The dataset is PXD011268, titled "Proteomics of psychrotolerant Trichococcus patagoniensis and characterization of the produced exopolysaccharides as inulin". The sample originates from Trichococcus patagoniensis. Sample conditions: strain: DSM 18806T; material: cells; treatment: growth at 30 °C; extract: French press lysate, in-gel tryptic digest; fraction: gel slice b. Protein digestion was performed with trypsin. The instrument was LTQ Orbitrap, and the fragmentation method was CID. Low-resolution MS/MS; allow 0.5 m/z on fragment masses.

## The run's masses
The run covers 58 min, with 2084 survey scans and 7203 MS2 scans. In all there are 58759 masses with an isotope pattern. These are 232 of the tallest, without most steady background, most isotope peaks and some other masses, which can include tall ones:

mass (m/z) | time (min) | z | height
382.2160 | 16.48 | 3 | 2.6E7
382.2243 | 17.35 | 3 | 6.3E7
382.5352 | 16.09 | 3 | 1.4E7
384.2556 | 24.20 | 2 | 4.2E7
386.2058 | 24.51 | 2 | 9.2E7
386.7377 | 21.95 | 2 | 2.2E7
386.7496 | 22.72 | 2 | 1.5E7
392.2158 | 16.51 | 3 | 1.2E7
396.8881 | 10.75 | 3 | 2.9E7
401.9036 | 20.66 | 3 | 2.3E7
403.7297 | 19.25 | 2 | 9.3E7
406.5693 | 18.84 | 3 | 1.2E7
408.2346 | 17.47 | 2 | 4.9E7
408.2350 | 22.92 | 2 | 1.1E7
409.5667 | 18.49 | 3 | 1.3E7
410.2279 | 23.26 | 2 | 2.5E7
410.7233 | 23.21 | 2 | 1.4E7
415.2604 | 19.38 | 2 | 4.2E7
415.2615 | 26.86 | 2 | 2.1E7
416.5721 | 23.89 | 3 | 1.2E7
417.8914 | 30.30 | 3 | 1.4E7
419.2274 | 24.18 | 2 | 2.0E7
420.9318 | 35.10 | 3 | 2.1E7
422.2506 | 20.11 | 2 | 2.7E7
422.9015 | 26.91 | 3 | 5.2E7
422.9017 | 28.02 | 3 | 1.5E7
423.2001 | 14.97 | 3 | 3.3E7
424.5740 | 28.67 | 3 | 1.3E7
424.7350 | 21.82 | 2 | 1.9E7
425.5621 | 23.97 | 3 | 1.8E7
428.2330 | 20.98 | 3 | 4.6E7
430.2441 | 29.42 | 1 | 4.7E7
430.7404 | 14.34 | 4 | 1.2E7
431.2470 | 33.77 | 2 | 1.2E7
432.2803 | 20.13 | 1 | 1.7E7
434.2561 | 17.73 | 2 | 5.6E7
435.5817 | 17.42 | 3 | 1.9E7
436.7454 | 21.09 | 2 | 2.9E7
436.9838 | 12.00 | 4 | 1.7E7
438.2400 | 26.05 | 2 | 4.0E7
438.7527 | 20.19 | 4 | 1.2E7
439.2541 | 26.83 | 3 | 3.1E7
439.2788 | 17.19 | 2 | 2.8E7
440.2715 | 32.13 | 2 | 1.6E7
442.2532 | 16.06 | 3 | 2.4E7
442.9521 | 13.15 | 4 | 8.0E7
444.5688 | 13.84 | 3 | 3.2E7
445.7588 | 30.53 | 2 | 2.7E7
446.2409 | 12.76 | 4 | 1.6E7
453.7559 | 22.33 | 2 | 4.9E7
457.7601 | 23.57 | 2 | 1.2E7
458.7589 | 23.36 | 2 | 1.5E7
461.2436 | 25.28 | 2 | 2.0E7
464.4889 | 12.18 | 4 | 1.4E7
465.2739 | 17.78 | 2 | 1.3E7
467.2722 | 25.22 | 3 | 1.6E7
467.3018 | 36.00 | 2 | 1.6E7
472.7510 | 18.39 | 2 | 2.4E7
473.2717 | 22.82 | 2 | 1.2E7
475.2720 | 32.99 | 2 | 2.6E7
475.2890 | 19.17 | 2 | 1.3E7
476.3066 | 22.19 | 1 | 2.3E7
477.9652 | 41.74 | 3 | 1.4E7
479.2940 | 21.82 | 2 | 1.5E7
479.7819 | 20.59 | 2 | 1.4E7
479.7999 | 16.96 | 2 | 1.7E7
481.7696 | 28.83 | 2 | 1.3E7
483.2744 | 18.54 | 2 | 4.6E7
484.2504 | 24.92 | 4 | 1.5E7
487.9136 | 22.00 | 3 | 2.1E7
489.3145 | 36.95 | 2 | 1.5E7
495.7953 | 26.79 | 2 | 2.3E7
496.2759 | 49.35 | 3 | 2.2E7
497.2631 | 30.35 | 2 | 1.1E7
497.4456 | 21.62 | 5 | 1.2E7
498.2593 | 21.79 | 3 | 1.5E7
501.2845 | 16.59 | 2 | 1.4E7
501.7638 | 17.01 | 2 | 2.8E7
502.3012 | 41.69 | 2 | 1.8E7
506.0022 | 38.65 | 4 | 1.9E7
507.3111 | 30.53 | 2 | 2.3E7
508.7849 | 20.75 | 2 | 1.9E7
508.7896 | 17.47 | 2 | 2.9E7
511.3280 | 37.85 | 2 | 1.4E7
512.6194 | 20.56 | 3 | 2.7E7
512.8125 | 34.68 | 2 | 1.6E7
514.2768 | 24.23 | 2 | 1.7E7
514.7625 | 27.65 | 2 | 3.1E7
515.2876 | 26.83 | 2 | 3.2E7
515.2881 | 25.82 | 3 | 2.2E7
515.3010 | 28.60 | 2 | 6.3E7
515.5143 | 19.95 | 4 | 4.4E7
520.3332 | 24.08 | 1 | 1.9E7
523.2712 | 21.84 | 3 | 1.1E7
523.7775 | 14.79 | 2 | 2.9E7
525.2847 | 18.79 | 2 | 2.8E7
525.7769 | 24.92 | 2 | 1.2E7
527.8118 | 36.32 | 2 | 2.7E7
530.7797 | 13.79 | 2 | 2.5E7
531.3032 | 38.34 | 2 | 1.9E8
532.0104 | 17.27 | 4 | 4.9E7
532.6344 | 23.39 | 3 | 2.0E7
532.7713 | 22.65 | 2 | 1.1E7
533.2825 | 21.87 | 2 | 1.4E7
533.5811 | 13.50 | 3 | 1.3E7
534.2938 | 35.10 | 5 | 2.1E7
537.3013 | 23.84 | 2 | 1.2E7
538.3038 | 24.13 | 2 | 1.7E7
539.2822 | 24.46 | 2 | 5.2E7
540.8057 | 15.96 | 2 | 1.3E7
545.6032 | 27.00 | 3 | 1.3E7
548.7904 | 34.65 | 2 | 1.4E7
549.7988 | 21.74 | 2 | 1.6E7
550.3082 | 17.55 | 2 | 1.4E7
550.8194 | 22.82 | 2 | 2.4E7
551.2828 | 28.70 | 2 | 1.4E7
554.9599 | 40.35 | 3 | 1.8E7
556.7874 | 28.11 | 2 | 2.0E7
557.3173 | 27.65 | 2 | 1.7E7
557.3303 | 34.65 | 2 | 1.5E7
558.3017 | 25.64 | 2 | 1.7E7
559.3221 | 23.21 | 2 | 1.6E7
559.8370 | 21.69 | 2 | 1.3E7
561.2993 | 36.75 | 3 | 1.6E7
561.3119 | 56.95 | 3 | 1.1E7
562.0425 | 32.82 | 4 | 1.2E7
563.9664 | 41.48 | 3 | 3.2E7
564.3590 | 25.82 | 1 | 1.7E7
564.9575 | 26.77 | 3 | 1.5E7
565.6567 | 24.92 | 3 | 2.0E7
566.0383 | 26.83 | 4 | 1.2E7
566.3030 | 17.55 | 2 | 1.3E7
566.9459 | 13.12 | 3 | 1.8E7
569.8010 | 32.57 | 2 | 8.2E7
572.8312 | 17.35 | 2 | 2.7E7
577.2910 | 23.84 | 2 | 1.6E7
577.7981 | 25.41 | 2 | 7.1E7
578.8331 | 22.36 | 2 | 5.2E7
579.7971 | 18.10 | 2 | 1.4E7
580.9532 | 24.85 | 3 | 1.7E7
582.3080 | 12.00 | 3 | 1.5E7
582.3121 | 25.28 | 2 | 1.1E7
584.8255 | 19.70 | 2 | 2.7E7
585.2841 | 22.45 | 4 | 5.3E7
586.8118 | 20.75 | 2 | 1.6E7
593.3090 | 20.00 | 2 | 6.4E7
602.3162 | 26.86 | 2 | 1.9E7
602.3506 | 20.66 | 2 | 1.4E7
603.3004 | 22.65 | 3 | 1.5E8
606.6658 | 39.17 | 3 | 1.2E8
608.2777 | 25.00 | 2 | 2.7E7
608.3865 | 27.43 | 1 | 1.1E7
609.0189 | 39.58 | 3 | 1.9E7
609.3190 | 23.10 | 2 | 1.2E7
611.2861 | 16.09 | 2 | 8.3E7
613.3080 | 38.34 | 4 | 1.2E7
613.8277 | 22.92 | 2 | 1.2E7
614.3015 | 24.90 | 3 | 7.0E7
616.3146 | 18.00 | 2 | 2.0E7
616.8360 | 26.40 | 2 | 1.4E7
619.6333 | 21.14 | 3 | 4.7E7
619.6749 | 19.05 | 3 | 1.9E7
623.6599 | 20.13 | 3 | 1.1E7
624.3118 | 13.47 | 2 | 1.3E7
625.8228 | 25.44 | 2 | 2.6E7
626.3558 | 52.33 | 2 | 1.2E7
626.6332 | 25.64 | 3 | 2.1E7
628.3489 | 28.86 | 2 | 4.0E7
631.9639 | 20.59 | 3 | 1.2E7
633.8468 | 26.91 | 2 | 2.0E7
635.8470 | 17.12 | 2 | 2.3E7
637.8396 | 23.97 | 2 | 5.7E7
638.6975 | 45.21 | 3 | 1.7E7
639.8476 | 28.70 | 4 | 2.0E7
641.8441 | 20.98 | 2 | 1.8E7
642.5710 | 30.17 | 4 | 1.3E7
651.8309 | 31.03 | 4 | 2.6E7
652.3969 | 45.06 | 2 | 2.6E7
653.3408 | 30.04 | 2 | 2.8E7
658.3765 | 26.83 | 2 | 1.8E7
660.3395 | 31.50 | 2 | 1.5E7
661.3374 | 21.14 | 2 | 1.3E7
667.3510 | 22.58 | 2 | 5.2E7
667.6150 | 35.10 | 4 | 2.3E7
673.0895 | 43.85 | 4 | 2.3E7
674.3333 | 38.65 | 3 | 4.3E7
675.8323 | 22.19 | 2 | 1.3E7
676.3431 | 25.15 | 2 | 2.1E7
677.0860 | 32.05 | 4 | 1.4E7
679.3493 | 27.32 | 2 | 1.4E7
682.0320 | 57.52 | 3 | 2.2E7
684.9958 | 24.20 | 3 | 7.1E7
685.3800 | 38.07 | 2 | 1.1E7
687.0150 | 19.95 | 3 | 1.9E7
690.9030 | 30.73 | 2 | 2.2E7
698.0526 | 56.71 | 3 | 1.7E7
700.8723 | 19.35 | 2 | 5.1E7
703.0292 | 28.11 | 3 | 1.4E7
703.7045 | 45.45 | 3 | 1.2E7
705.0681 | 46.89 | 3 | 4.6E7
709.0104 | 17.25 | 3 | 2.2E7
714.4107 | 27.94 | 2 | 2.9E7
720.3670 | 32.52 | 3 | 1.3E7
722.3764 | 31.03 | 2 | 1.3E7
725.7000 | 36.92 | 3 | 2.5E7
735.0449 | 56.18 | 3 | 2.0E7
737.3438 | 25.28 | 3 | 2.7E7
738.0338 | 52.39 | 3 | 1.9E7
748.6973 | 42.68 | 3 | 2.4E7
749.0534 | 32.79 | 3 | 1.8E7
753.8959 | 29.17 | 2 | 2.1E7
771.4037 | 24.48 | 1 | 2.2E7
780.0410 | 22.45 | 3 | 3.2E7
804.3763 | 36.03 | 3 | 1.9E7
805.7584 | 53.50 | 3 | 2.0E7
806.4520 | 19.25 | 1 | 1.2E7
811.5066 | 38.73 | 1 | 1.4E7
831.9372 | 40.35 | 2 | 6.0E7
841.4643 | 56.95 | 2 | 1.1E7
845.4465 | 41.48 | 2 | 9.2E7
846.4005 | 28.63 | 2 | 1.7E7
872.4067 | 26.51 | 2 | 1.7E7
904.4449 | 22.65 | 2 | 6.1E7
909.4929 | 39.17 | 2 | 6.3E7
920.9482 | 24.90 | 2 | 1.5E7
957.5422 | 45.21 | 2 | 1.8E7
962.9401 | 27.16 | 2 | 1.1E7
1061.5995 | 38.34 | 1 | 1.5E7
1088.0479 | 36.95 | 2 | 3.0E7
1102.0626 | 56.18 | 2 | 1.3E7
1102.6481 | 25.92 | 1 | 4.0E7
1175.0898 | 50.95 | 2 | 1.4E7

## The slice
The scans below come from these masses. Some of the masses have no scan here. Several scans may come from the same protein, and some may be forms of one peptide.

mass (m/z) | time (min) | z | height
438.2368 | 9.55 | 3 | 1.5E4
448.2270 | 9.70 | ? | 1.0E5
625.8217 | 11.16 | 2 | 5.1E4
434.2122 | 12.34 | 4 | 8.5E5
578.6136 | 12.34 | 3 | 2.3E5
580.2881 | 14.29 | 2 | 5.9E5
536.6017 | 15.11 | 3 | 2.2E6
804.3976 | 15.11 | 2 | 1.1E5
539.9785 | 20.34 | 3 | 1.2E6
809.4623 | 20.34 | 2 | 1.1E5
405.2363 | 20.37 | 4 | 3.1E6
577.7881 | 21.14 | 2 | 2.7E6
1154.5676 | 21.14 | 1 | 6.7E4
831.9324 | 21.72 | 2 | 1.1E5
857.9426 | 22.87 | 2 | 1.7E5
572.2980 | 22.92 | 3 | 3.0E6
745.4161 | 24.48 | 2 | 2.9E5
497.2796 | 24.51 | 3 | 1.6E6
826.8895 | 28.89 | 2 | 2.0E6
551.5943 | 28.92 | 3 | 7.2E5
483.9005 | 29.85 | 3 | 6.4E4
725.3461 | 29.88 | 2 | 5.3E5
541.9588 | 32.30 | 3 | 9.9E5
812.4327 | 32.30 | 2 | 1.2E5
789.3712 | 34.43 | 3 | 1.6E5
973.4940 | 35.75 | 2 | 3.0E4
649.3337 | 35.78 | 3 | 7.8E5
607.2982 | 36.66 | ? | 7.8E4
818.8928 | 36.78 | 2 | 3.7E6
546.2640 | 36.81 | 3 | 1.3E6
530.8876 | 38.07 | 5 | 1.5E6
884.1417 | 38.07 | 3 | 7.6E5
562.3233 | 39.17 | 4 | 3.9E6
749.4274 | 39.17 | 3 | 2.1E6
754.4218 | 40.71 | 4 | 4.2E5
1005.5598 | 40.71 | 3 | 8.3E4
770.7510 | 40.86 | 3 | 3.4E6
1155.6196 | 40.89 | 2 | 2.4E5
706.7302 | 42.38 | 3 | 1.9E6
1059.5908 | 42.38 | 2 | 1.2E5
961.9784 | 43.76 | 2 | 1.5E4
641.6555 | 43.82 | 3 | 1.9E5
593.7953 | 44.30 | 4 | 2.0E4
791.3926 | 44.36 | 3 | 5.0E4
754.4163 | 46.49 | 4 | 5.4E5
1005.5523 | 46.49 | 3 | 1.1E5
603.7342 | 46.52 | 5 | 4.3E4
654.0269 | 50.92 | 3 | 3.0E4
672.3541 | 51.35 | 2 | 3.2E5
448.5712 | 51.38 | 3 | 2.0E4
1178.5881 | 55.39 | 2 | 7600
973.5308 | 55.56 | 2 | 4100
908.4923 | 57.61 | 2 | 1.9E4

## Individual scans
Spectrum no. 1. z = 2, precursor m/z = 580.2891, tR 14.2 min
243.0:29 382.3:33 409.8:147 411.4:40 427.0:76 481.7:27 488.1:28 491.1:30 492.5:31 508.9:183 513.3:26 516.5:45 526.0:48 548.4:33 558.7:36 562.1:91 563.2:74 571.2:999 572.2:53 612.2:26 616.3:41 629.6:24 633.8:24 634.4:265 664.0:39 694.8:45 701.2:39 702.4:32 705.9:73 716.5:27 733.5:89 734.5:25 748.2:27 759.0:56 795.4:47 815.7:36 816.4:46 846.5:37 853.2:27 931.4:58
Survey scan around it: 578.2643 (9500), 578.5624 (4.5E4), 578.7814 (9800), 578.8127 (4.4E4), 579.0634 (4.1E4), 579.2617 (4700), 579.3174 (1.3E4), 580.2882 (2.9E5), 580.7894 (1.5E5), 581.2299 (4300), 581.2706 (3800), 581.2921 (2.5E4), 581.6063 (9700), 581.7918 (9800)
Match: QNALVSEENR, probability 98%
Fragment matches: 516.5 is y9^2+ | 571.2 is parent-H2O^2+ | 616.3 is y5-H2O | 634.4 is y5 | 733.5 is y6 | 734.5 is y6 13C | 846.5 is y7

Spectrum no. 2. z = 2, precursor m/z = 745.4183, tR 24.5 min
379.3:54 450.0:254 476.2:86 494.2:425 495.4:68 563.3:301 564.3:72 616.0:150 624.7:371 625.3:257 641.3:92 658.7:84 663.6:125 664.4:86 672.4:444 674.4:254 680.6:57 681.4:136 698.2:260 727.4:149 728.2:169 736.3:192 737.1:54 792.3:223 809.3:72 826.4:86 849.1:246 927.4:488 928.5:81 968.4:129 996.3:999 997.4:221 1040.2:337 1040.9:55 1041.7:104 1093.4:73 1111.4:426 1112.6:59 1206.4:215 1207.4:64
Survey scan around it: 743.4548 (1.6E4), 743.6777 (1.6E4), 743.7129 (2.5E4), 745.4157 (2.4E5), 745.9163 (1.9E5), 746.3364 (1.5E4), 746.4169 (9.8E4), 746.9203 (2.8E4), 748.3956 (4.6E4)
Match: AAVHAITQGFPLHK, probability 99%
Fragment matches: 450.0 is b5 | 476.2 is y4-H2O | 494.2 is y4 | 563.3 is b6 | 564.3 is b6 13C | 624.7 is y11^2+ | 641.3 is y5 | 672.4 is b13^2+ | 674.4 is y12^2+ | 698.2 is y6 | 736.3 is parent-H2O^2+ | 792.3 is b8 | 809.3 is y7-NH3 | 826.4 is y7 | 849.1 is b9 | 927.4 is y8 | 928.5 is y8 13C | 996.3 is b10 | 997.4 is b10 13C | 1040.2 is y9 | 1111.4 is y10 | 1112.6 is y10 13C | 1206.4 is b12 | 1207.4 is b12 13C

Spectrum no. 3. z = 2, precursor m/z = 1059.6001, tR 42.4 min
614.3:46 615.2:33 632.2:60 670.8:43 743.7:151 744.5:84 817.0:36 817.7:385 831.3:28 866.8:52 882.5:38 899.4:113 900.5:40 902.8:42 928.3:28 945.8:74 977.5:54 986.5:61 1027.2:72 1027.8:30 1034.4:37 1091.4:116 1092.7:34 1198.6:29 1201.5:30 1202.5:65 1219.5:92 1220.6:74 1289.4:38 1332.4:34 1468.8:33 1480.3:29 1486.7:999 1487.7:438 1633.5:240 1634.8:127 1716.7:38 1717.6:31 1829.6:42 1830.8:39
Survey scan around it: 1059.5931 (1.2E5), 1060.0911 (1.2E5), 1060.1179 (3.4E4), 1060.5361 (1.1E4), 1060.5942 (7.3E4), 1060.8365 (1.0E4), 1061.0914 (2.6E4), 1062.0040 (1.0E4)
Match: LNSAVFPGIQGGPLEHVIAAK, probability 90%
Fragment matches: 614.3 is b6-H2O | 632.2 is b6 | 743.7 is y15^2+ | 817.7 is y16^2+ | 866.8 is y17^2+ | 882.5 is b9-NH3 | 899.4 is b9 | 900.5 is b9 13C | 945.8 is y19^2+ | 977.5 is y9 | 1027.2 is b10 | 1034.4 is y10 | 1091.4 is y11 | 1201.5 is y12-H2O | 1202.5 is y12-NH3 | 1219.5 is y12 | 1332.4 is y13 | 1468.8 is y15-H2O | 1486.7 is y15 | 1487.7 is y15 13C | 1633.5 is y16 | 1716.7 is b17 | 1717.6 is b17 13C | 1829.6 is b18 | 1830.8 is b18 13C

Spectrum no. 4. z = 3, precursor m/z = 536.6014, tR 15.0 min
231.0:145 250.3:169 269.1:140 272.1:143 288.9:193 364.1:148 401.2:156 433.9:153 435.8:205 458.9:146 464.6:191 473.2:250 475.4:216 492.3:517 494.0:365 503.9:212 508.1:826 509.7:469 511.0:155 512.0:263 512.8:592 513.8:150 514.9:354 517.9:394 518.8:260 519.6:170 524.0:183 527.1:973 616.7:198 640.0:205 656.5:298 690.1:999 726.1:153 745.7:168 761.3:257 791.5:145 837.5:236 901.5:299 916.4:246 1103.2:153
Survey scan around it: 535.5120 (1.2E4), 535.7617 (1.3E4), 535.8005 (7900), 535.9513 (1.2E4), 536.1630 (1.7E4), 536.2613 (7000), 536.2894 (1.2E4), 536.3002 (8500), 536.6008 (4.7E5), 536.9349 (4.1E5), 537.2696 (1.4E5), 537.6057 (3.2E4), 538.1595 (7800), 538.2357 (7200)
Match: TQVTVEYDENGKPK, probability 90%
Fragment matches: 690.1 is y12^2+

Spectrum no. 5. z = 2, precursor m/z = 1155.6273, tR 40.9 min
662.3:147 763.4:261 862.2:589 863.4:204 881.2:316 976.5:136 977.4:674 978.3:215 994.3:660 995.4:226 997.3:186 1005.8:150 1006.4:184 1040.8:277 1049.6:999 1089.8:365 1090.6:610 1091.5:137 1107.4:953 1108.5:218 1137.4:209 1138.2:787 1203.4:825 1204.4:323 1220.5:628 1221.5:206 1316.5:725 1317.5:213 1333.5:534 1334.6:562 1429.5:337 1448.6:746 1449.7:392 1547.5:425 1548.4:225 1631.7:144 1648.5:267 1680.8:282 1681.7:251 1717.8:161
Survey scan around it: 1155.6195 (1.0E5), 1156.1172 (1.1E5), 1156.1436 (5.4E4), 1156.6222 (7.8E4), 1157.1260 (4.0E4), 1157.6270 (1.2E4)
Match: VISGGTDNHLLLLDVTSSGLNGK, probability 99%
Fragment matches: 662.3 is y7 | 763.4 is y8 | 862.2 is y9 | 881.2 is b9 | 976.5 is b10-H2O | 977.4 is y10 | 978.3 is y10 13C | 994.3 is b10 | 995.4 is b10 13C | 1006.4 is y20^2+ | 1049.6 is y21^2+ | 1090.6 is y11 | 1091.5 is y11 13C | 1107.4 is b11 | 1108.5 is b11 13C | 1203.4 is y12 | 1204.4 is y12 13C | 1220.5 is b12 | 1221.5 is b12 13C | 1316.5 is y13 | 1317.5 is y13 13C | 1333.5 is b13 | 1429.5 is y14 | 1448.6 is b14 | 1449.7 is b14 13C | 1547.5 is b15 | 1548.4 is b15 13C | 1631.7 is b16-NH3 | 1648.5 is b16 | 1680.8 is y16 | 1681.7 is y16 13C | 1717.8 is b17-H2O

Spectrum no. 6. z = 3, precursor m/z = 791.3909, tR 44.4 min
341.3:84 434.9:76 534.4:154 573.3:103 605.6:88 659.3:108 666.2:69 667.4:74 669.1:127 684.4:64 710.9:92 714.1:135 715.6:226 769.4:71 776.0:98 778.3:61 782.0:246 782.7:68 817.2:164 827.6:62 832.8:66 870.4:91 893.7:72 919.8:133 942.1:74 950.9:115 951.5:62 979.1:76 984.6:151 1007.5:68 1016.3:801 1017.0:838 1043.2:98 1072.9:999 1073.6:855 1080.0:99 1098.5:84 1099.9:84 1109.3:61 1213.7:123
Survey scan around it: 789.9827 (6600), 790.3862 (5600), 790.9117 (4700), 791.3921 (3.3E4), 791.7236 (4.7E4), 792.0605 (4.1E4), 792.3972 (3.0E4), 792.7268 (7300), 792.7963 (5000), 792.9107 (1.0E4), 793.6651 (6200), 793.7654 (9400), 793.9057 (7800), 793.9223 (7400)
Match: NIIMDETENQLSHEIAVM(ox)IR, probability 99%
Fragment matches: 341.3 is b3 | 534.4 is y4 | 605.6 is y5 | 714.1 is y12^2+ | 769.4 is y13-H2O^2+ | 778.3 is y13^2+ | 817.2 is b7 | 893.7 is y15^2+ | 919.8 is b16^2+ | 942.1 is y16-H2O^2+ | 950.9 is y16^2+ | 984.6 is y8 | 1007.5 is y17-H2O^2+ | 1016.3 is y17^2+ | 1043.2 is b18^2+ | 1072.9 is y18^2+ | 1099.9 is b19^2+

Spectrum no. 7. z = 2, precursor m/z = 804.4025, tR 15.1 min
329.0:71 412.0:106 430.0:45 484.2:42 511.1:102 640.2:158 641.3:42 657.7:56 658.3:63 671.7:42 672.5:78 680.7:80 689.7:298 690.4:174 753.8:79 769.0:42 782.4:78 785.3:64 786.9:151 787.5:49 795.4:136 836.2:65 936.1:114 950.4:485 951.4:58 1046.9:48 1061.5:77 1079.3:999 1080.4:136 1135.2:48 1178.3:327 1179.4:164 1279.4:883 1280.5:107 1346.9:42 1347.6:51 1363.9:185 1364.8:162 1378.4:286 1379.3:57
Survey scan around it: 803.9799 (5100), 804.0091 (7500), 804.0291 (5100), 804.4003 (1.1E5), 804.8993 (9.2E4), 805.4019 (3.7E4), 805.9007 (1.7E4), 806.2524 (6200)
Match: TQVTVEYDENGKPK, probability 99%
Fragment matches: 329.0 is b3 | 412.0 is b4-H2O or y4-NH3 | 430.0 is b4 | 511.1 is b5-H2O | 640.2 is b6-H2O or y11^2+ | 658.3 is b6 | 680.7 is y12-H2O^2+ | 689.7 is y12^2+ | 753.8 is y13^2+ | 795.4 is parent-H2O^2+ | 936.1 is b8 | 950.4 is y8 | 951.4 is y8 13C | 1079.3 is y9 | 1080.4 is y9 13C | 1178.3 is y10 | 1279.4 is y11 | 1280.5 is y11 13C | 1347.6 is b12-NH3 | 1378.4 is y12 | 1379.3 is y12 13C

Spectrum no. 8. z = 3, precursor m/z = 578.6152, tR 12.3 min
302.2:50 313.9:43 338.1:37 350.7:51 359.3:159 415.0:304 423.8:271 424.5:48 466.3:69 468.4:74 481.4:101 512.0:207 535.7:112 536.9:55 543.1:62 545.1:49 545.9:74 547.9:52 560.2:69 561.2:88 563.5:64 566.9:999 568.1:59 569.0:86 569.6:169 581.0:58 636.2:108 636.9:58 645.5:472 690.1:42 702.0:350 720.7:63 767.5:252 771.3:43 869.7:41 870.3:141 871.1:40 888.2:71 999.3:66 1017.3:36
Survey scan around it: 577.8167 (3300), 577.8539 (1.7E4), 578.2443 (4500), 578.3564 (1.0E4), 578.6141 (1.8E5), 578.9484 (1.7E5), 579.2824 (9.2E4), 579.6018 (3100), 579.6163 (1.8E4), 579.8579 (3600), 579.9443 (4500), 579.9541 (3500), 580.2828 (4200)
Match: EAMLEAKDENHKYR, probability 99%
Fragment matches: 302.2 is y4^2+ | 338.1 is y2 | 359.3 is y5^2+ | 423.8 is y6^2+ or b11^3+ | 466.3 is y3 | 481.4 is y7^2+ | 512.0 is y12^3+ | 535.7 is y13^3+ | 581.0 is y9^2+ | 645.5 is y10^2+ or b6 | 702.0 is y11^2+ | 767.5 is y12^2+ | 870.3 is b8-H2O | 871.1 is b8-H2O 13C | 1017.3 is b9

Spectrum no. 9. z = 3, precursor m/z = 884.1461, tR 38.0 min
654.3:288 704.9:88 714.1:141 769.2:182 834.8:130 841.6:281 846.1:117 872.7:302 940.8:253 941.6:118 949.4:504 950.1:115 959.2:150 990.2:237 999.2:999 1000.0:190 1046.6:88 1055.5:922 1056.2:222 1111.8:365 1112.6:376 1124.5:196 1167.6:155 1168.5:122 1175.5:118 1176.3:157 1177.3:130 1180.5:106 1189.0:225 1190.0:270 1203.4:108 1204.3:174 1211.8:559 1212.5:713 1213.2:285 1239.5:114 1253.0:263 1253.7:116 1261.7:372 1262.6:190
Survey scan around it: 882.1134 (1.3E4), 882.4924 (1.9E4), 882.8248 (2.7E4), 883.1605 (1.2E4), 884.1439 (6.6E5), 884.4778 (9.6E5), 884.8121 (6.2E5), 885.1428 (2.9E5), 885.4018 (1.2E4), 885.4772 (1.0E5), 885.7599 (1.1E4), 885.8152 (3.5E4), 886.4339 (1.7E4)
Match: KVAELIVETIQNHTDEAKLDEVR, probability 99%
Fragment matches: 654.3 is b6 | 714.1 is y12^2+ | 834.8 is y14^2+ | 841.6 is y22^3+ | 949.4 is y16^2+ | 999.2 is y17^2+ | 1055.5 is y18^2+ | 1111.8 is y19^2+ | 1124.5 is b20^2+ | 1175.5 is y10 | 1189.0 is b21^2+ | 1212.5 is y21^2+ | 1261.7 is y22^2+

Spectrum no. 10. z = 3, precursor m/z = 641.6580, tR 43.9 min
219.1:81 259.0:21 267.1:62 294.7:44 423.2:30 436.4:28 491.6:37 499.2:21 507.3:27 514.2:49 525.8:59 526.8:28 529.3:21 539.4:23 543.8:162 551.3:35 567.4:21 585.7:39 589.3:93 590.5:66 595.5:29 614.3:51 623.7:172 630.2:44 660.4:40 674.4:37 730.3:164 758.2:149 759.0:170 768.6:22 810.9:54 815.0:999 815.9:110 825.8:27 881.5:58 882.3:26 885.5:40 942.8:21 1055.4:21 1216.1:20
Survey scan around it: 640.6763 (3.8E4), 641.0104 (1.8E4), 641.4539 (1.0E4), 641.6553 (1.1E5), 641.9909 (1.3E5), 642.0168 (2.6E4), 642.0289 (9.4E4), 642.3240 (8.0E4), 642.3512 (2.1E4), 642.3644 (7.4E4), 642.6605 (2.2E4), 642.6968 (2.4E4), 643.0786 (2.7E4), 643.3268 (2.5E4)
Match: YMLGPYGC(cam)LVATAIHEK, probability 90%
Fragment matches: 267.1 is a2 | 491.6 is y9^2+ | 543.8 is y15^3+ | 730.3 is y13^2+ | 758.2 is y14^2+ | 815.0 is y15^2+ | 1055.4 is b9

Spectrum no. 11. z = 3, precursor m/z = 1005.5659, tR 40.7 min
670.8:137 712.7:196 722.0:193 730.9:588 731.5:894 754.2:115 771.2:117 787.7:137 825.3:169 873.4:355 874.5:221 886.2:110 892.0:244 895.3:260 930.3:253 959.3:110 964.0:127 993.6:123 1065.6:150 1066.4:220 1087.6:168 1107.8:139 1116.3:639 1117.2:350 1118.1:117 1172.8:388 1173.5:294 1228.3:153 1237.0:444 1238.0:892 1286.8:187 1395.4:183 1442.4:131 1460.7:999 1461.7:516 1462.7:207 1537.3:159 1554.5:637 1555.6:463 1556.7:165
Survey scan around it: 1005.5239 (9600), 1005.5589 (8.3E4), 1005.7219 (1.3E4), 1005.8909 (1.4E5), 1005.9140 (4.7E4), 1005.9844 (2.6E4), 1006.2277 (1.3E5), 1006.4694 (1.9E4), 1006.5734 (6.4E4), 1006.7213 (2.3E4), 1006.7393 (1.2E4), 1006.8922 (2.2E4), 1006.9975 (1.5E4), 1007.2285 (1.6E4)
Match: LLDTVEITVNKNTIPFETLGANKASGIR, probability 90%
Fragment matches: 670.8 is b12^2+ | 730.9 is y14^2+ | 787.7 is y15^2+ | 825.3 is y23^3+ | 873.4 is y9 | 874.5 is y9 13C | 892.0 is y25^3+ | 895.3 is y17^2+ | 930.3 is y26^3+ | 959.3 is y18^2+ | 1065.6 is y20^2+ | 1087.6 is y11 | 1116.3 is y21^2+ | 1172.8 is y22^2+ | 1228.3 is y23-H2O^2+ | 1237.0 is y23^2+ | 1286.8 is y24^2+ | 1442.4 is y27-H2O^2+ | 1460.7 is y14 | 1461.7 is y14 13C

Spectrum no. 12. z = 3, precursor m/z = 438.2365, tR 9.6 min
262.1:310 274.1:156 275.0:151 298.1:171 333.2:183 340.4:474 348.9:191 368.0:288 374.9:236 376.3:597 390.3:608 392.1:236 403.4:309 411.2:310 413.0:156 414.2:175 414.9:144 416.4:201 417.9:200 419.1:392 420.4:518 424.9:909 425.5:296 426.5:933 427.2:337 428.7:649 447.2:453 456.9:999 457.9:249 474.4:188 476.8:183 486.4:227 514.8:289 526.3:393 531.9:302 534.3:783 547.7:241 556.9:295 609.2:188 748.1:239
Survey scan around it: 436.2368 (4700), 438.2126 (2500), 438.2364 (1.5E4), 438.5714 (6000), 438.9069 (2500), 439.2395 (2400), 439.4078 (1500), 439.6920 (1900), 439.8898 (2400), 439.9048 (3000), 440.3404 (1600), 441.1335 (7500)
Match: KVHVTDVSNASR, probability 99%
Fragment matches: 262.1 is y2 | 333.2 is y3 | 374.9 is y7^2+ | 390.3 is b7^2+ | 447.2 is y4 | 526.3 is b10^2+ | 534.3 is y5

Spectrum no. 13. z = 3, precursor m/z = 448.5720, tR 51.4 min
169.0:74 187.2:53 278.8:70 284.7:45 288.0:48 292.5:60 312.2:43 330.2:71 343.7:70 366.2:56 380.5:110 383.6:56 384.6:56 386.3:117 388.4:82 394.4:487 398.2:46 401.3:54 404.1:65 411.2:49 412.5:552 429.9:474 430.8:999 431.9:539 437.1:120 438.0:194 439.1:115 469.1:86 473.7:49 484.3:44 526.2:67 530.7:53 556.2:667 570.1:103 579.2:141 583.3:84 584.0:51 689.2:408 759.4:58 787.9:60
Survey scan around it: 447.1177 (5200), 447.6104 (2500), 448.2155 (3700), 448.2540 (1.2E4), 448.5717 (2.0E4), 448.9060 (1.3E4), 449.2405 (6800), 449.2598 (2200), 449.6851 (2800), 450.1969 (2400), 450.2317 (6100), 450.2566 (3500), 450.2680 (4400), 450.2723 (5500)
Match: VSPLEYVSFFR, probability 99%
Fragment matches: 169.0 is b2-H2O | 187.2 is b2 | 278.8 is y4^2+ | 394.4 is b7^2+ | 438.0 is b8^2+ | 469.1 is y3 | 526.2 is b5 | 530.7 is y8^2+ | 556.2 is y4 | 579.2 is y9^2+ | 689.2 is b6

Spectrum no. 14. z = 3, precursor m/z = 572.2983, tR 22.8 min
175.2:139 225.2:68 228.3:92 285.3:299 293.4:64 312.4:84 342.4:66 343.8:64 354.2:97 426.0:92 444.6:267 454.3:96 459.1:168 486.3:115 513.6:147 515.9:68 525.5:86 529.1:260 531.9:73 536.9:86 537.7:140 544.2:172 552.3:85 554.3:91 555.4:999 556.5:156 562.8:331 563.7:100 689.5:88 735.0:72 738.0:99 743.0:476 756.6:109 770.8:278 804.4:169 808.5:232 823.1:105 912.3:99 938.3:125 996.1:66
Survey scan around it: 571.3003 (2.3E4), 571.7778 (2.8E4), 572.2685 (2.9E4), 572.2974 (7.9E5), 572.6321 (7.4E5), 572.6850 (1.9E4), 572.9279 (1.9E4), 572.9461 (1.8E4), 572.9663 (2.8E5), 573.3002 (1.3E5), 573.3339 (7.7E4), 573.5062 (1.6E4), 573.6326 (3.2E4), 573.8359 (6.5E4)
Match: VMVKPDQLDDSQAIR, probability 99%
Fragment matches: 175.2 is y1 | 342.4 is y3-NH3 | 555.4 is b5 | 556.5 is b5 13C | 562.8 is b10-H2O^2+ or b10-NH3^2+ | 689.5 is y6 | 743.0 is y13^2+ | 770.8 is b14^2+ | 804.4 is y7 | 808.5 is y14^2+

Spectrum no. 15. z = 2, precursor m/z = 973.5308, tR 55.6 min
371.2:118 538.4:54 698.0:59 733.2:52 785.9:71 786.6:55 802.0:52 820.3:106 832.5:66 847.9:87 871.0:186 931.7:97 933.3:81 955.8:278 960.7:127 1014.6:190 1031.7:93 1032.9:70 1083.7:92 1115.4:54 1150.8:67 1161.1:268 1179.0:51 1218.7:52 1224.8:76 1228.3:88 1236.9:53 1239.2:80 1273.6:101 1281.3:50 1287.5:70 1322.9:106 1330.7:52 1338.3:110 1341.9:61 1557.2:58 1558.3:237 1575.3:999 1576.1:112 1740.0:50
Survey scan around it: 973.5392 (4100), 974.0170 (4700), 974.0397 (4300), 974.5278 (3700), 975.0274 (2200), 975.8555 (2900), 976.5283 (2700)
Match: AYPVELLDIFGSNGVPVR, probability 90%
Fragment matches: 371.2 is y3 | 786.6 is b7 | 1014.6 is b9 | 1218.7 is b11 | 1273.6 is y12

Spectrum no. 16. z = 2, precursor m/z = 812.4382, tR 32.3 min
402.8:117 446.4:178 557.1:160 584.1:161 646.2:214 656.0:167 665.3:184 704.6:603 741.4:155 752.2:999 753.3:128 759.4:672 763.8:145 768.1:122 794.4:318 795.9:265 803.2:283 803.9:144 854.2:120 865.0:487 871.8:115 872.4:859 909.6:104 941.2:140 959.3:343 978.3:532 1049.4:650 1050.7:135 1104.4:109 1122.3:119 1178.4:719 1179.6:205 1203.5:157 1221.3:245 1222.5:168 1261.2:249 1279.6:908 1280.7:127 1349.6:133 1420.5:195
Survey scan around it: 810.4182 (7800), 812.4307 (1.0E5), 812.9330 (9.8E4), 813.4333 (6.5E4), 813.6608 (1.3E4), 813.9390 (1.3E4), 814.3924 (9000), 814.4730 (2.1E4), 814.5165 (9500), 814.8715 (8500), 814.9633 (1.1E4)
Match: TDKTEALLSYVQAGK, probability 99%
Fragment matches: 557.1 is b5-H2O | 646.2 is b6 | 665.3 is y6 | 704.6 is y13^2+ | 752.2 is y7 | 753.3 is y7 13C | 759.4 is b7 | 803.2 is parent-H2O^2+ | 872.4 is b8 | 959.3 is b9 | 978.3 is y9 | 1049.4 is y10 | 1104.4 is b10-H2O | 1122.3 is b10 | 1178.4 is y11 | 1203.5 is b11-H2O | 1221.3 is b11 | 1222.5 is b11 13C | 1279.6 is y12 | 1280.7 is y12 13C | 1349.6 is b12 | 1420.5 is b13

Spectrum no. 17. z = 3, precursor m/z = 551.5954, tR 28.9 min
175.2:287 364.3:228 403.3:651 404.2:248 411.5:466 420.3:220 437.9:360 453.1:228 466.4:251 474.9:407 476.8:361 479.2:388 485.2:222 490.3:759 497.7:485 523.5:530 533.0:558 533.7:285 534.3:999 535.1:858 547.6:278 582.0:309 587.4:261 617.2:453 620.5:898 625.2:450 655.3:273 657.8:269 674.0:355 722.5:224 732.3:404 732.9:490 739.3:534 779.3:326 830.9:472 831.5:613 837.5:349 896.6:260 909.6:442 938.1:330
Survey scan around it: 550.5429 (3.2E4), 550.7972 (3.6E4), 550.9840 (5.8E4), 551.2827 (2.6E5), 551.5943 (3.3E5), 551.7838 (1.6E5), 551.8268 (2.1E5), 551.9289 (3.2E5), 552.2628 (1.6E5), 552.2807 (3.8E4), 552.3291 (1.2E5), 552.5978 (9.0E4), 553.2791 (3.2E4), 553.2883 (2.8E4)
Match: NAQAM(ox)AEVFNASDLR, probability 90%
Fragment matches: 175.2 is y1 | 403.3 is y3 | 404.2 is y3 13C | 490.3 is y4 | 732.3 is b7 | 831.5 is b8

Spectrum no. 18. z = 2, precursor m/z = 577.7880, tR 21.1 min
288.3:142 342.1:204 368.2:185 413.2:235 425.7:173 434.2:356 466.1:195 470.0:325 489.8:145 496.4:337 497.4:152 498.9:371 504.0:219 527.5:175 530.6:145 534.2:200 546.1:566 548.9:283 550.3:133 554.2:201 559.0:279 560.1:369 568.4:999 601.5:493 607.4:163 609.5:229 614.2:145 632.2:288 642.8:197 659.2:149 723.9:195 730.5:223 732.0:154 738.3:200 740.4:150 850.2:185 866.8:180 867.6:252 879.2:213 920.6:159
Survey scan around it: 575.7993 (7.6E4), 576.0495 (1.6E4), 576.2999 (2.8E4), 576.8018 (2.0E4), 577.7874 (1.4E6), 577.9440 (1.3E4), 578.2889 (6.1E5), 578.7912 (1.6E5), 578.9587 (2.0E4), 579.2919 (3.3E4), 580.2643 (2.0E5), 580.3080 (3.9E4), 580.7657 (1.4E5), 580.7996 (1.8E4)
Match: DTVTEIGYTR, probability 90%
Fragment matches: 288.3 is a3 | 470.0 is y8^2+ | 496.4 is y4 | 497.4 is y4 13C | 546.1 is b5 | 568.4 is parent-H2O^2+ | 609.5 is y5 | 659.2 is b6 | 738.3 is y6 | 879.2 is b8

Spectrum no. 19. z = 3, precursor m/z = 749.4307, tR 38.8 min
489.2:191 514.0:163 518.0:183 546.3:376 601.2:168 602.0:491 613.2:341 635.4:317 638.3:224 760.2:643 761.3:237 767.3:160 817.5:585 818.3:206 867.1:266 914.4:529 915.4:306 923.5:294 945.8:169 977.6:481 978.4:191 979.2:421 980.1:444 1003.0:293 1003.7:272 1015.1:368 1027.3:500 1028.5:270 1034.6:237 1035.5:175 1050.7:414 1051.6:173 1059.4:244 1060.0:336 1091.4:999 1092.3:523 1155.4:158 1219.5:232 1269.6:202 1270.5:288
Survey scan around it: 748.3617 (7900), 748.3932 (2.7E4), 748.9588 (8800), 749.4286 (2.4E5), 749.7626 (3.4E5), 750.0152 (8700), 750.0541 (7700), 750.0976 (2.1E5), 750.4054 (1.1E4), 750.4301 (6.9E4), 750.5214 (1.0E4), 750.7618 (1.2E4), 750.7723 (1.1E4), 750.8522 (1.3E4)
Relative to scan 3, this peptide measures about 128.08 Da heavier. Shared peaks include that scan's y9, y10, y11, y12, y16^2+, y17^2+ and y19^2+. Moved by the same mass: that scan's b6 to 760.2 (b7 here), b9 to 1027.3 (b10 here), b10 to 1155.4 (b11 here).
Match: KLNSAVFPGIQGGPLEHVIAAK, probability 99%
Fragment matches: 489.2 is y9^2+ | 514.0 is b5 or b10^2+ | 546.3 is y11^2+ | 601.2 is y12-H2O^2+ | 602.0 is y18^3+ | 613.2 is b6 | 635.4 is b13^2+ | 638.3 is y6 | 760.2 is b7 | 761.3 is b7 13C | 767.3 is y7 | 817.5 is y16^2+ | 867.1 is y17^2+ | 914.4 is b9 | 915.4 is b9 13C | 945.8 is y19^2+ | 977.6 is y9 | 979.2 is b19^2+ | 1003.0 is y20^2+ | 1015.1 is b20^2+ | 1027.3 is b10 | 1028.5 is b10 13C | 1034.6 is y10 | 1035.5 is y10 13C | 1050.7 is b21^2+ | 1060.0 is y21^2+ | 1091.4 is y11 | 1092.3 is y11 13C | 1155.4 is b11 | 1219.5 is y12 | 1269.6 is b13

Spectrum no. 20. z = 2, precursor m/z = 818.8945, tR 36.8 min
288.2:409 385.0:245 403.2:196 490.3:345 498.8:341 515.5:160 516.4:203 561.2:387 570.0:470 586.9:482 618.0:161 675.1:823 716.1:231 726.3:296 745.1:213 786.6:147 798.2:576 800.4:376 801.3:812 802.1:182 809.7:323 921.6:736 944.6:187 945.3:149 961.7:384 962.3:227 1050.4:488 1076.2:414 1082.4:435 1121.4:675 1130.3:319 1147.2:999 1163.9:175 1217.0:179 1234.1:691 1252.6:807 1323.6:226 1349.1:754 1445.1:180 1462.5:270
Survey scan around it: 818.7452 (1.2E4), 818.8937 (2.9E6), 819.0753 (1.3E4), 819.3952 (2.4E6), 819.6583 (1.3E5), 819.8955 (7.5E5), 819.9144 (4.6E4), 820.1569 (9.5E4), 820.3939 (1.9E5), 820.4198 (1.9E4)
Compared with scan 17, the neutral mass is about 15.99 Da lighter. The peaks in common include that scan's y3 and y4. Shifted by that mass: scan 17's b7 to 716.1.
Match: NAQAMAEVFNASDLR, probability 99%
Fragment matches: 288.2 is y2 | 385.0 is b4 | 403.2 is y3 | 490.3 is y4 | 561.2 is y5 | 570.0 is b6-NH3 | 675.1 is y6 | 716.1 is b7 | 726.3 is y13^2+ | 809.7 is parent-H2O^2+ | 921.6 is y8 | 945.3 is b9-NH3 | 962.3 is b9 | 1050.4 is y9 | 1076.2 is b10 | 1121.4 is y10 | 1147.2 is b11 | 1252.6 is y11 | 1323.6 is y12 | 1462.5 is b14

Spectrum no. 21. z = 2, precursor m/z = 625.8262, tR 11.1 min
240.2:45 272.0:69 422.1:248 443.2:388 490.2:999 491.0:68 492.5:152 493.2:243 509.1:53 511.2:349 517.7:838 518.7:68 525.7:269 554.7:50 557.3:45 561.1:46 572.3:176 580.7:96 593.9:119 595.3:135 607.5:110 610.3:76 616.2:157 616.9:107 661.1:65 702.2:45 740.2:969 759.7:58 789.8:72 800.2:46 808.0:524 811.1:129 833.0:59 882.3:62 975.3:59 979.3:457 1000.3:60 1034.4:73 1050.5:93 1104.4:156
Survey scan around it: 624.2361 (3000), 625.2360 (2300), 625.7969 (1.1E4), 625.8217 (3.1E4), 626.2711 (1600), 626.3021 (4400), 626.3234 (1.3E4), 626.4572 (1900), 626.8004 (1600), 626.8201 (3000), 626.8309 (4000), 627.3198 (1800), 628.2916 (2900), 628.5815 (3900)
Match: not identified

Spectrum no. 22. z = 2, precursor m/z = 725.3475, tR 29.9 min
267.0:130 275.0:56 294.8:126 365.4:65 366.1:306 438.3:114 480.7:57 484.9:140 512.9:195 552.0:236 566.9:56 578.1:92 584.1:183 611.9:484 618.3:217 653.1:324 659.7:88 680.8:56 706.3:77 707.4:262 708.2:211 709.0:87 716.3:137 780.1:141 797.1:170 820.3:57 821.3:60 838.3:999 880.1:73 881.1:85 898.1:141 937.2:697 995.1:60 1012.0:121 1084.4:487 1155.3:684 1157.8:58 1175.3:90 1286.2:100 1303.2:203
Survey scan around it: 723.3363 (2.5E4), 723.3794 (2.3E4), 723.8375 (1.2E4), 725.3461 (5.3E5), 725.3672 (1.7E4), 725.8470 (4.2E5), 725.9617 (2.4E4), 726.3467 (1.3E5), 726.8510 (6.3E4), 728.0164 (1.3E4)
Match: MYAFVNATNYQK, probability 99%
Fragment matches: 267.0 is a2 | 275.0 is y2 | 294.8 is b2 | 366.1 is b3 | 484.9 is a4 | 512.9 is b4 | 552.0 is y4 | 578.1 is y10^2+ | 584.1 is a5 | 611.9 is b5 | 653.1 is y5 | 659.7 is y11^2+ | 706.3 is y6-H2O | 716.3 is parent-H2O^2+ | 780.1 is b7-NH3 | 797.1 is b7 | 820.3 is y7-H2O | 838.3 is y7 | 880.1 is b8-H2O | 881.1 is b8-NH3 | 898.1 is b8 | 937.2 is y8 | 995.1 is b9-NH3 | 1012.0 is b9 | 1084.4 is y9 | 1155.3 is y10 | 1175.3 is b10 | 1286.2 is b11-NH3 | 1303.2 is b11

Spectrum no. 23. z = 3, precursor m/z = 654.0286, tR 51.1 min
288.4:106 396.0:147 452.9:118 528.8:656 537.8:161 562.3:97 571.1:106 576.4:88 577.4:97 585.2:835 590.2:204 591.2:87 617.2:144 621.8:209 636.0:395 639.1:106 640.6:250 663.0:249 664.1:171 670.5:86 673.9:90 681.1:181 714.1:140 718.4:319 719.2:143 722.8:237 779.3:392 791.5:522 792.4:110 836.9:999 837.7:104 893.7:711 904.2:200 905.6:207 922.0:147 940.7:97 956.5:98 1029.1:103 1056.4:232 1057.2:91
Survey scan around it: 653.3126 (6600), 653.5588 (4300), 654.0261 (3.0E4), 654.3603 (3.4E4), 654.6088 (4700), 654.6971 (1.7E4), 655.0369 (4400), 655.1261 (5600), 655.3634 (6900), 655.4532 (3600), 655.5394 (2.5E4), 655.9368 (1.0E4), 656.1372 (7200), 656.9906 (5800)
Match: KNFNLTPAGIIQM(ox)LDLR, probability 99%
Fragment matches: 452.9 is y7^2+ | 528.8 is b10^2+ | 537.8 is y9^2+ | 576.4 is b11-H2O^2+ | 585.2 is b11^2+ | 617.2 is b5 | 621.8 is y11^2+ | 718.4 is b6 | 719.2 is b6 13C | 722.8 is b13^2+ | 779.3 is b14^2+ | 791.5 is y6 | 792.4 is y6 13C | 836.9 is b15^2+ | 893.7 is b16^2+ | 904.2 is y7 | 1056.4 is b10 | 1057.2 is b10 13C

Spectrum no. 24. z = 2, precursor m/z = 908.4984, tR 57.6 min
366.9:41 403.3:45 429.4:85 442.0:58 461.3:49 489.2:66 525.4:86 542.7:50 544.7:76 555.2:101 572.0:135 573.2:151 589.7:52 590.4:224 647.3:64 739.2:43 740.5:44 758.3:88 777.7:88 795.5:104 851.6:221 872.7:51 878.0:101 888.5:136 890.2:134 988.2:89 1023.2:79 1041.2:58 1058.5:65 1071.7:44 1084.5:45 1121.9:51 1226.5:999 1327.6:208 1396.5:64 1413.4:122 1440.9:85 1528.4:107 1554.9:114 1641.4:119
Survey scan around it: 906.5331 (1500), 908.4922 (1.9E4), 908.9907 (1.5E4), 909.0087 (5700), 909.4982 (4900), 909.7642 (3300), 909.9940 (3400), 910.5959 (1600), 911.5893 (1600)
Match: NFNLTPAGIIQMLDLR, probability 99%
Fragment matches: 403.3 is y3 | 461.3 is a4 | 489.2 is b4 | 572.0 is b5-H2O | 573.2 is b5-NH3 | 590.4 is b5 | 647.3 is y5 | 740.5 is b7-H2O | 758.3 is b7 | 777.7 is y14^2+ | 851.6 is y15^2+ | 888.5 is y7 | 1058.5 is y9 | 1226.5 is y11 | 1327.6 is y12 | 1396.5 is b13-NH3 | 1440.9 is y13 | 1554.9 is y14

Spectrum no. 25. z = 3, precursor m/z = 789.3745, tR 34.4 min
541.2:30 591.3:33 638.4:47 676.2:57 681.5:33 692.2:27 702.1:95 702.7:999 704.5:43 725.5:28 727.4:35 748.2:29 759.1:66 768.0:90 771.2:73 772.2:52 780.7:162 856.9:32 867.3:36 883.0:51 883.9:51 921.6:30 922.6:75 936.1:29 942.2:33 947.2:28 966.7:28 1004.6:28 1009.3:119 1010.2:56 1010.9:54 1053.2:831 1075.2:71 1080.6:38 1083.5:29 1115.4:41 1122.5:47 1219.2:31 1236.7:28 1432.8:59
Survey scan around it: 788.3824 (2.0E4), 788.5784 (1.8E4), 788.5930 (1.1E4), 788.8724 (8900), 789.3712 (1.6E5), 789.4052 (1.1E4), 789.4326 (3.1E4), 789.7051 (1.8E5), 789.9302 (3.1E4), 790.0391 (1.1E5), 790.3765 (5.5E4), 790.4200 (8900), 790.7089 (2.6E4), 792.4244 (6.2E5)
Match: FNPGGEFTINNEIMDKPEDAK, probability 90%
Fragment matches: 541.2 is y5-H2O | 702.1 is y12^2+ | 759.1 is y13^2+ | 883.0 is y15^2+ | 1004.6 is y18^2+ | 1053.2 is y19^2+ | 1075.2 is b19^2+

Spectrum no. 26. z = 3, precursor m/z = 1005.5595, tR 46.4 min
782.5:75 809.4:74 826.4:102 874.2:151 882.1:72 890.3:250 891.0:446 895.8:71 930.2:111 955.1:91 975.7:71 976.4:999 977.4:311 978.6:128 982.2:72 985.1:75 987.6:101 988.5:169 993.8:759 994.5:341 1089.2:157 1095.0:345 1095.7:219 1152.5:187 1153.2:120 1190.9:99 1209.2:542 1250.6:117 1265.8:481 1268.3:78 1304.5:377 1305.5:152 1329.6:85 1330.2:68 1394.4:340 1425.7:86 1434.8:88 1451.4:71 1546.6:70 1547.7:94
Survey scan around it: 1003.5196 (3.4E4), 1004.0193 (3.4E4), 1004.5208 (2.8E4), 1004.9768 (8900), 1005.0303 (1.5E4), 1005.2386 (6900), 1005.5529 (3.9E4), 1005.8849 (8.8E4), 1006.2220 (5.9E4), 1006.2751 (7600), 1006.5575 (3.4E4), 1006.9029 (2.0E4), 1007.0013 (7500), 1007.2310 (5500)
Match: QVEKLLDTVEITVNKNTIPFETLGANK, probability 99%
Fragment matches: 809.4 is b7-NH3 | 826.4 is b7 | 874.2 is y16^2+ | 930.2 is y17^2+ or y25^3+ | 976.4 is y9 | 977.4 is y9 13C | 1095.0 is y20^2+ | 1152.5 is y21^2+ | 1209.2 is y22^2+ | 1250.6 is b11-H2O | 1265.8 is y23^2+ | 1304.5 is y12 | 1305.5 is y12 13C | 1329.6 is y24^2+ | 1394.4 is y25^2+ | 1425.7 is b26-H2O^2+ | 1434.8 is b26^2+ or y26-H2O^2+ | 1546.6 is y14

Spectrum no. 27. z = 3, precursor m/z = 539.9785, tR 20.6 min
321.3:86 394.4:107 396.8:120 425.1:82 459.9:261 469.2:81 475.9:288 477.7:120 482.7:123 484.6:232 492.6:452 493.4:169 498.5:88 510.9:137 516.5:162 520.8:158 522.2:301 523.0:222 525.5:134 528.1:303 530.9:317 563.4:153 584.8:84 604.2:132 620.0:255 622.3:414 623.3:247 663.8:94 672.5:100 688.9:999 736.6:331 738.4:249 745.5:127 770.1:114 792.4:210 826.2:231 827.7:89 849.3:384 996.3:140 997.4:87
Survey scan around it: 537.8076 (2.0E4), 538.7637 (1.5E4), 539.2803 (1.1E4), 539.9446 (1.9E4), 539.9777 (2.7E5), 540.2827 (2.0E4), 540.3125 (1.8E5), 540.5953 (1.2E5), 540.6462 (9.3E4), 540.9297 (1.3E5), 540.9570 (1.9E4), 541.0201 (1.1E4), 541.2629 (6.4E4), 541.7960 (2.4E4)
Compared with scan 2, the neutral mass is about 128.09 Da heavier. Recurring here: scan 2's b6, b8, b9, b10 and b13^2+. Shifted by that mass, divided by the ion's charge: that scan's y4 to 622.3 (y5 here), y6 to 826.2 (y7 here), y11^2+ to 688.9 (y12^2+ here), y12^2+ to 738.4 (y13^2+ here).
Match: AAVHAITQGFPLHKK, probability 99%
Fragment matches: 396.8 is b8^2+ | 425.1 is b9^2+ | 459.9 is y12^3+ | 477.7 is y8^2+ | 492.6 is y13^3+ | 516.5 is y14^3+ | 525.5 is y4 | 528.1 is y9^2+ | 563.4 is b6 | 584.8 is y10^2+ | 604.2 is y5-H2O or b12^2+ | 622.3 is y5 | 672.5 is b13^2+ | 688.9 is y12^2+ | 736.6 is b14^2+ | 738.4 is y13^2+ | 792.4 is b8 | 826.2 is y7 | 849.3 is b9 | 996.3 is b10 | 997.4 is b10 13C

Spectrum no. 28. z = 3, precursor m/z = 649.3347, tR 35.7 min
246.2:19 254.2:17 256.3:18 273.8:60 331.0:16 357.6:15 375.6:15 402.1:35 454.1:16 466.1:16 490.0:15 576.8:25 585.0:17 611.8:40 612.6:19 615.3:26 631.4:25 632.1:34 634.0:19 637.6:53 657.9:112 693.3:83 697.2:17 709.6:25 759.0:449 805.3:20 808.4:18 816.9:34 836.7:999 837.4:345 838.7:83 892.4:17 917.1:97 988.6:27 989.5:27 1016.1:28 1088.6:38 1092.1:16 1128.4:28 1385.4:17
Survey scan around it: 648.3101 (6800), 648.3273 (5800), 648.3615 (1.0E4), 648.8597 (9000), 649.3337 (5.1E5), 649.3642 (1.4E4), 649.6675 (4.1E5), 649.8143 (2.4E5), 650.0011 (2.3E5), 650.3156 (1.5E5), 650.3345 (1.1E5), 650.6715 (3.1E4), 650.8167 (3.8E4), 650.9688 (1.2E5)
Match: LC(cam)GVMAGELGEDINLAKR, probability 99%
Fragment matches: 273.8 is b2 | 402.1 is a4 | 611.8 is y17^3+ | 632.1 is b6 | 657.9 is y12^2+ | 693.3 is y13^2+ | 759.0 is y14^2+ | 836.7 is y16^2+ | 917.1 is y17^2+ | 1128.4 is y10

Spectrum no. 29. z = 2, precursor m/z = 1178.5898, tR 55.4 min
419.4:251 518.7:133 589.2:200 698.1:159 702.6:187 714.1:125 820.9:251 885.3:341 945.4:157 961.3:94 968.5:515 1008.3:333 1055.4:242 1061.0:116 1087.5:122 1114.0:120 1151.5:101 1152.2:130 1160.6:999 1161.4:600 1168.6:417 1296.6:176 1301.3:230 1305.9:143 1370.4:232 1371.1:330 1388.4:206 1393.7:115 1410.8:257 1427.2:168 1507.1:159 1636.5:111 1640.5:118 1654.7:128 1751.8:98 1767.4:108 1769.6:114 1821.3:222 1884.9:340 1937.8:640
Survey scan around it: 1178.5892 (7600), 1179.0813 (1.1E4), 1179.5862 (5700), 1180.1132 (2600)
Against scan 6, this peptide measures about 15.99 Da lighter. Moved by the same mass, divided by the ion's charge: that scan's y5 to 589.2, y8 to 968.5, y15^2+ to 885.3, y17^2+ to 1008.3.
Match: NIIMDETENQLSHEIAVMIR, probability 99%
Fragment matches: 419.4 is y3 | 589.2 is y5 | 698.1 is b6-H2O | 702.6 is y6 | 820.9 is y14^2+ | 885.3 is y15^2+ | 968.5 is y8 | 1008.3 is y17^2+ | 1055.4 is y9 | 1151.5 is y10-NH3 | 1168.6 is y10 | 1296.6 is y11 | 1370.4 is b12-H2O | 1388.4 is b12 | 1393.7 is y12-NH3 | 1410.8 is y12 | 1636.5 is b14-H2O | 1640.5 is y14 | 1654.7 is b14 | 1751.8 is y15-H2O | 1769.6 is y15 | 1884.9 is y16 | 1937.8 is b17

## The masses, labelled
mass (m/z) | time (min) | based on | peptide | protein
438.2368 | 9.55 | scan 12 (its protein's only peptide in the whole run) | KVHVTDVSNASR | glpK (rests on one peptide)
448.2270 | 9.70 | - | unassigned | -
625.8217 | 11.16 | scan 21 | unassigned | -
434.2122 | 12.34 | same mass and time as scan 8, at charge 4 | EAMLEAKDENHKYR | rny
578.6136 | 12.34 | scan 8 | EAMLEAKDENHKYR | rny
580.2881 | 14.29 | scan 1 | QNALVSEENR | rny
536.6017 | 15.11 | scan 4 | TQVTVEYDENGKPK | metK
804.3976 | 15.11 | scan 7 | TQVTVEYDENGKPK | metK
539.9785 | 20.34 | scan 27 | AAVHAITQGFPLHKK | glyA
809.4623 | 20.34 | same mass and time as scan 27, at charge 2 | AAVHAITQGFPLHKK | glyA
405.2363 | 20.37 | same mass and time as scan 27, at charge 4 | AAVHAITQGFPLHKK | glyA
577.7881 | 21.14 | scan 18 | DTVTEIGYTR | metK
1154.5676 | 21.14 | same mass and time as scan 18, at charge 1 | DTVTEIGYTR | metK
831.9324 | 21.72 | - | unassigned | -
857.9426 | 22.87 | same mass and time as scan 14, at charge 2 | VMVKPDQLDDSQAIR | rny
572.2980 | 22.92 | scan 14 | VMVKPDQLDDSQAIR | rny
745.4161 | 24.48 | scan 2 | AAVHAITQGFPLHK | glyA
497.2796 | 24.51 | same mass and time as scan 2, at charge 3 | AAVHAITQGFPLHK | glyA
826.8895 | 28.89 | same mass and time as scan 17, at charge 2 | NAQAM(ox)AEVFNASDLR | glyA
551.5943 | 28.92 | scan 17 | NAQAM(ox)AEVFNASDLR | glyA
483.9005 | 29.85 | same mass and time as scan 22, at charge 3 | MYAFVNATNYQK | CvpA family protein (A0A2T5IMU3)
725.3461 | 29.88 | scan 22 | MYAFVNATNYQK | CvpA family protein (A0A2T5IMU3)
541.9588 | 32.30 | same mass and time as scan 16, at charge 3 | TDKTEALLSYVQAGK | metK
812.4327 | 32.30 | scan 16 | TDKTEALLSYVQAGK | metK
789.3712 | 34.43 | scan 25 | FNPGGEFTINNEIMDKPEDAK | Diaminopimelate decarboxylase (A0A2T5IL51)
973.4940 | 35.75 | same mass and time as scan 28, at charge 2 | LC(cam)GVMAGELGEDINLAKR | rny
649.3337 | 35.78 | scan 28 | LC(cam)GVMAGELGEDINLAKR | rny
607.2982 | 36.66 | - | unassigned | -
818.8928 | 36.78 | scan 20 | NAQAMAEVFNASDLR | glyA
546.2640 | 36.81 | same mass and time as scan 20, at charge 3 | NAQAMAEVFNASDLR | glyA
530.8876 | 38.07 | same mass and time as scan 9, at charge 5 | KVAELIVETIQNHTDEAKLDEVR | glyA
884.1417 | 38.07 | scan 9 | KVAELIVETIQNHTDEAKLDEVR | glyA
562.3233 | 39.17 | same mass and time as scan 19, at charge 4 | KLNSAVFPGIQGGPLEHVIAAK | glyA
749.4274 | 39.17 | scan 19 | KLNSAVFPGIQGGPLEHVIAAK | glyA
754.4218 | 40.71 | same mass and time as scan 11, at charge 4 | LLDTVEITVNKNTIPFETLGANKASGIR | glyA
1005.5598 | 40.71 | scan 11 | LLDTVEITVNKNTIPFETLGANKASGIR | glyA
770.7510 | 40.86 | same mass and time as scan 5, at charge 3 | VISGGTDNHLLLLDVTSSGLNGK | glyA
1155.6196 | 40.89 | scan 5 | VISGGTDNHLLLLDVTSSGLNGK | glyA
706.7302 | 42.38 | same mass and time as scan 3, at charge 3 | LNSAVFPGIQGGPLEHVIAAK | glyA
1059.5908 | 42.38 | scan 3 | LNSAVFPGIQGGPLEHVIAAK | glyA
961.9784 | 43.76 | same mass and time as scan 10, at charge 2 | YMLGPYGC(cam)LVATAIHEK | Diaminopimelate decarboxylase (A0A2T5IL51)
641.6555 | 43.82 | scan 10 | YMLGPYGC(cam)LVATAIHEK | Diaminopimelate decarboxylase (A0A2T5IL51)
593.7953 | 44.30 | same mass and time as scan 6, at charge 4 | NIIMDETENQLSHEIAVM(ox)IR | rny
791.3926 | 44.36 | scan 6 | NIIMDETENQLSHEIAVM(ox)IR | rny
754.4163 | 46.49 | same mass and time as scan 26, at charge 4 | QVEKLLDTVEITVNKNTIPFETLGANK | glyA
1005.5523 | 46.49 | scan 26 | QVEKLLDTVEITVNKNTIPFETLGANK | glyA
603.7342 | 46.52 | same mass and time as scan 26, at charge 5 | QVEKLLDTVEITVNKNTIPFETLGANK | glyA
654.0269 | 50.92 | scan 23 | KNFNLTPAGIIQM(ox)LDLR | metK
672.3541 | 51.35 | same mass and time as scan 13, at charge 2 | VSPLEYVSFFR | CvpA family protein (A0A2T5IMU3)
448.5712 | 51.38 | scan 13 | VSPLEYVSFFR | CvpA family protein (A0A2T5IMU3)
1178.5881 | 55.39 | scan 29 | NIIMDETENQLSHEIAVMIR | rny
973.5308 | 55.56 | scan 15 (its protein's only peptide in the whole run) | AYPVELLDIFGSNGVPVR | Helicase HerA-like C-terminal domain-containing protein (A0A2T5IR74) (rests on one peptide)
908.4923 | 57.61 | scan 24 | NFNLTPAGIIQMLDLR | metK

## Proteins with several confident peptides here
- Scans 1, 6, 8, 14, 28 and 29: 5 peptides of Ribonuclease Y (rny, A0A2T5ILG4). These scans cover residues 56-69, 122-131, 156-175, 345-362 and 471-485 of its 519 residues.
- Scans 2, 3, 5, 9, 11, 17, 19, 20, 26 and 27: 9 peptides of Serine hydroxymethyltransferase (glyA, A0A2T5IN50). These scans cover residues 239-260, 282-351 and 369-406 of its 412 residues.
- Scans 4, 7, 16, 18, 23 and 24: 5 peptides of S-adenosylmethionine synthase (metK, A0A2T5IKM0). These scans cover residues 72-81, 177-190, 343-359 and 384-398 of its 398 residues.
- Scans 10 and 25: 2 peptides of Diaminopimelate decarboxylase (C8U37_108119, A0A2T5IL51). These scans cover residues 141-161 and 276-292 of its 421 residues.
- Scans 13 and 22: 2 peptides of CvpA family protein (C8U37_10541, A0A2T5IMU3). These scans cover residues 160-170 and 415-426 of its 525 residues.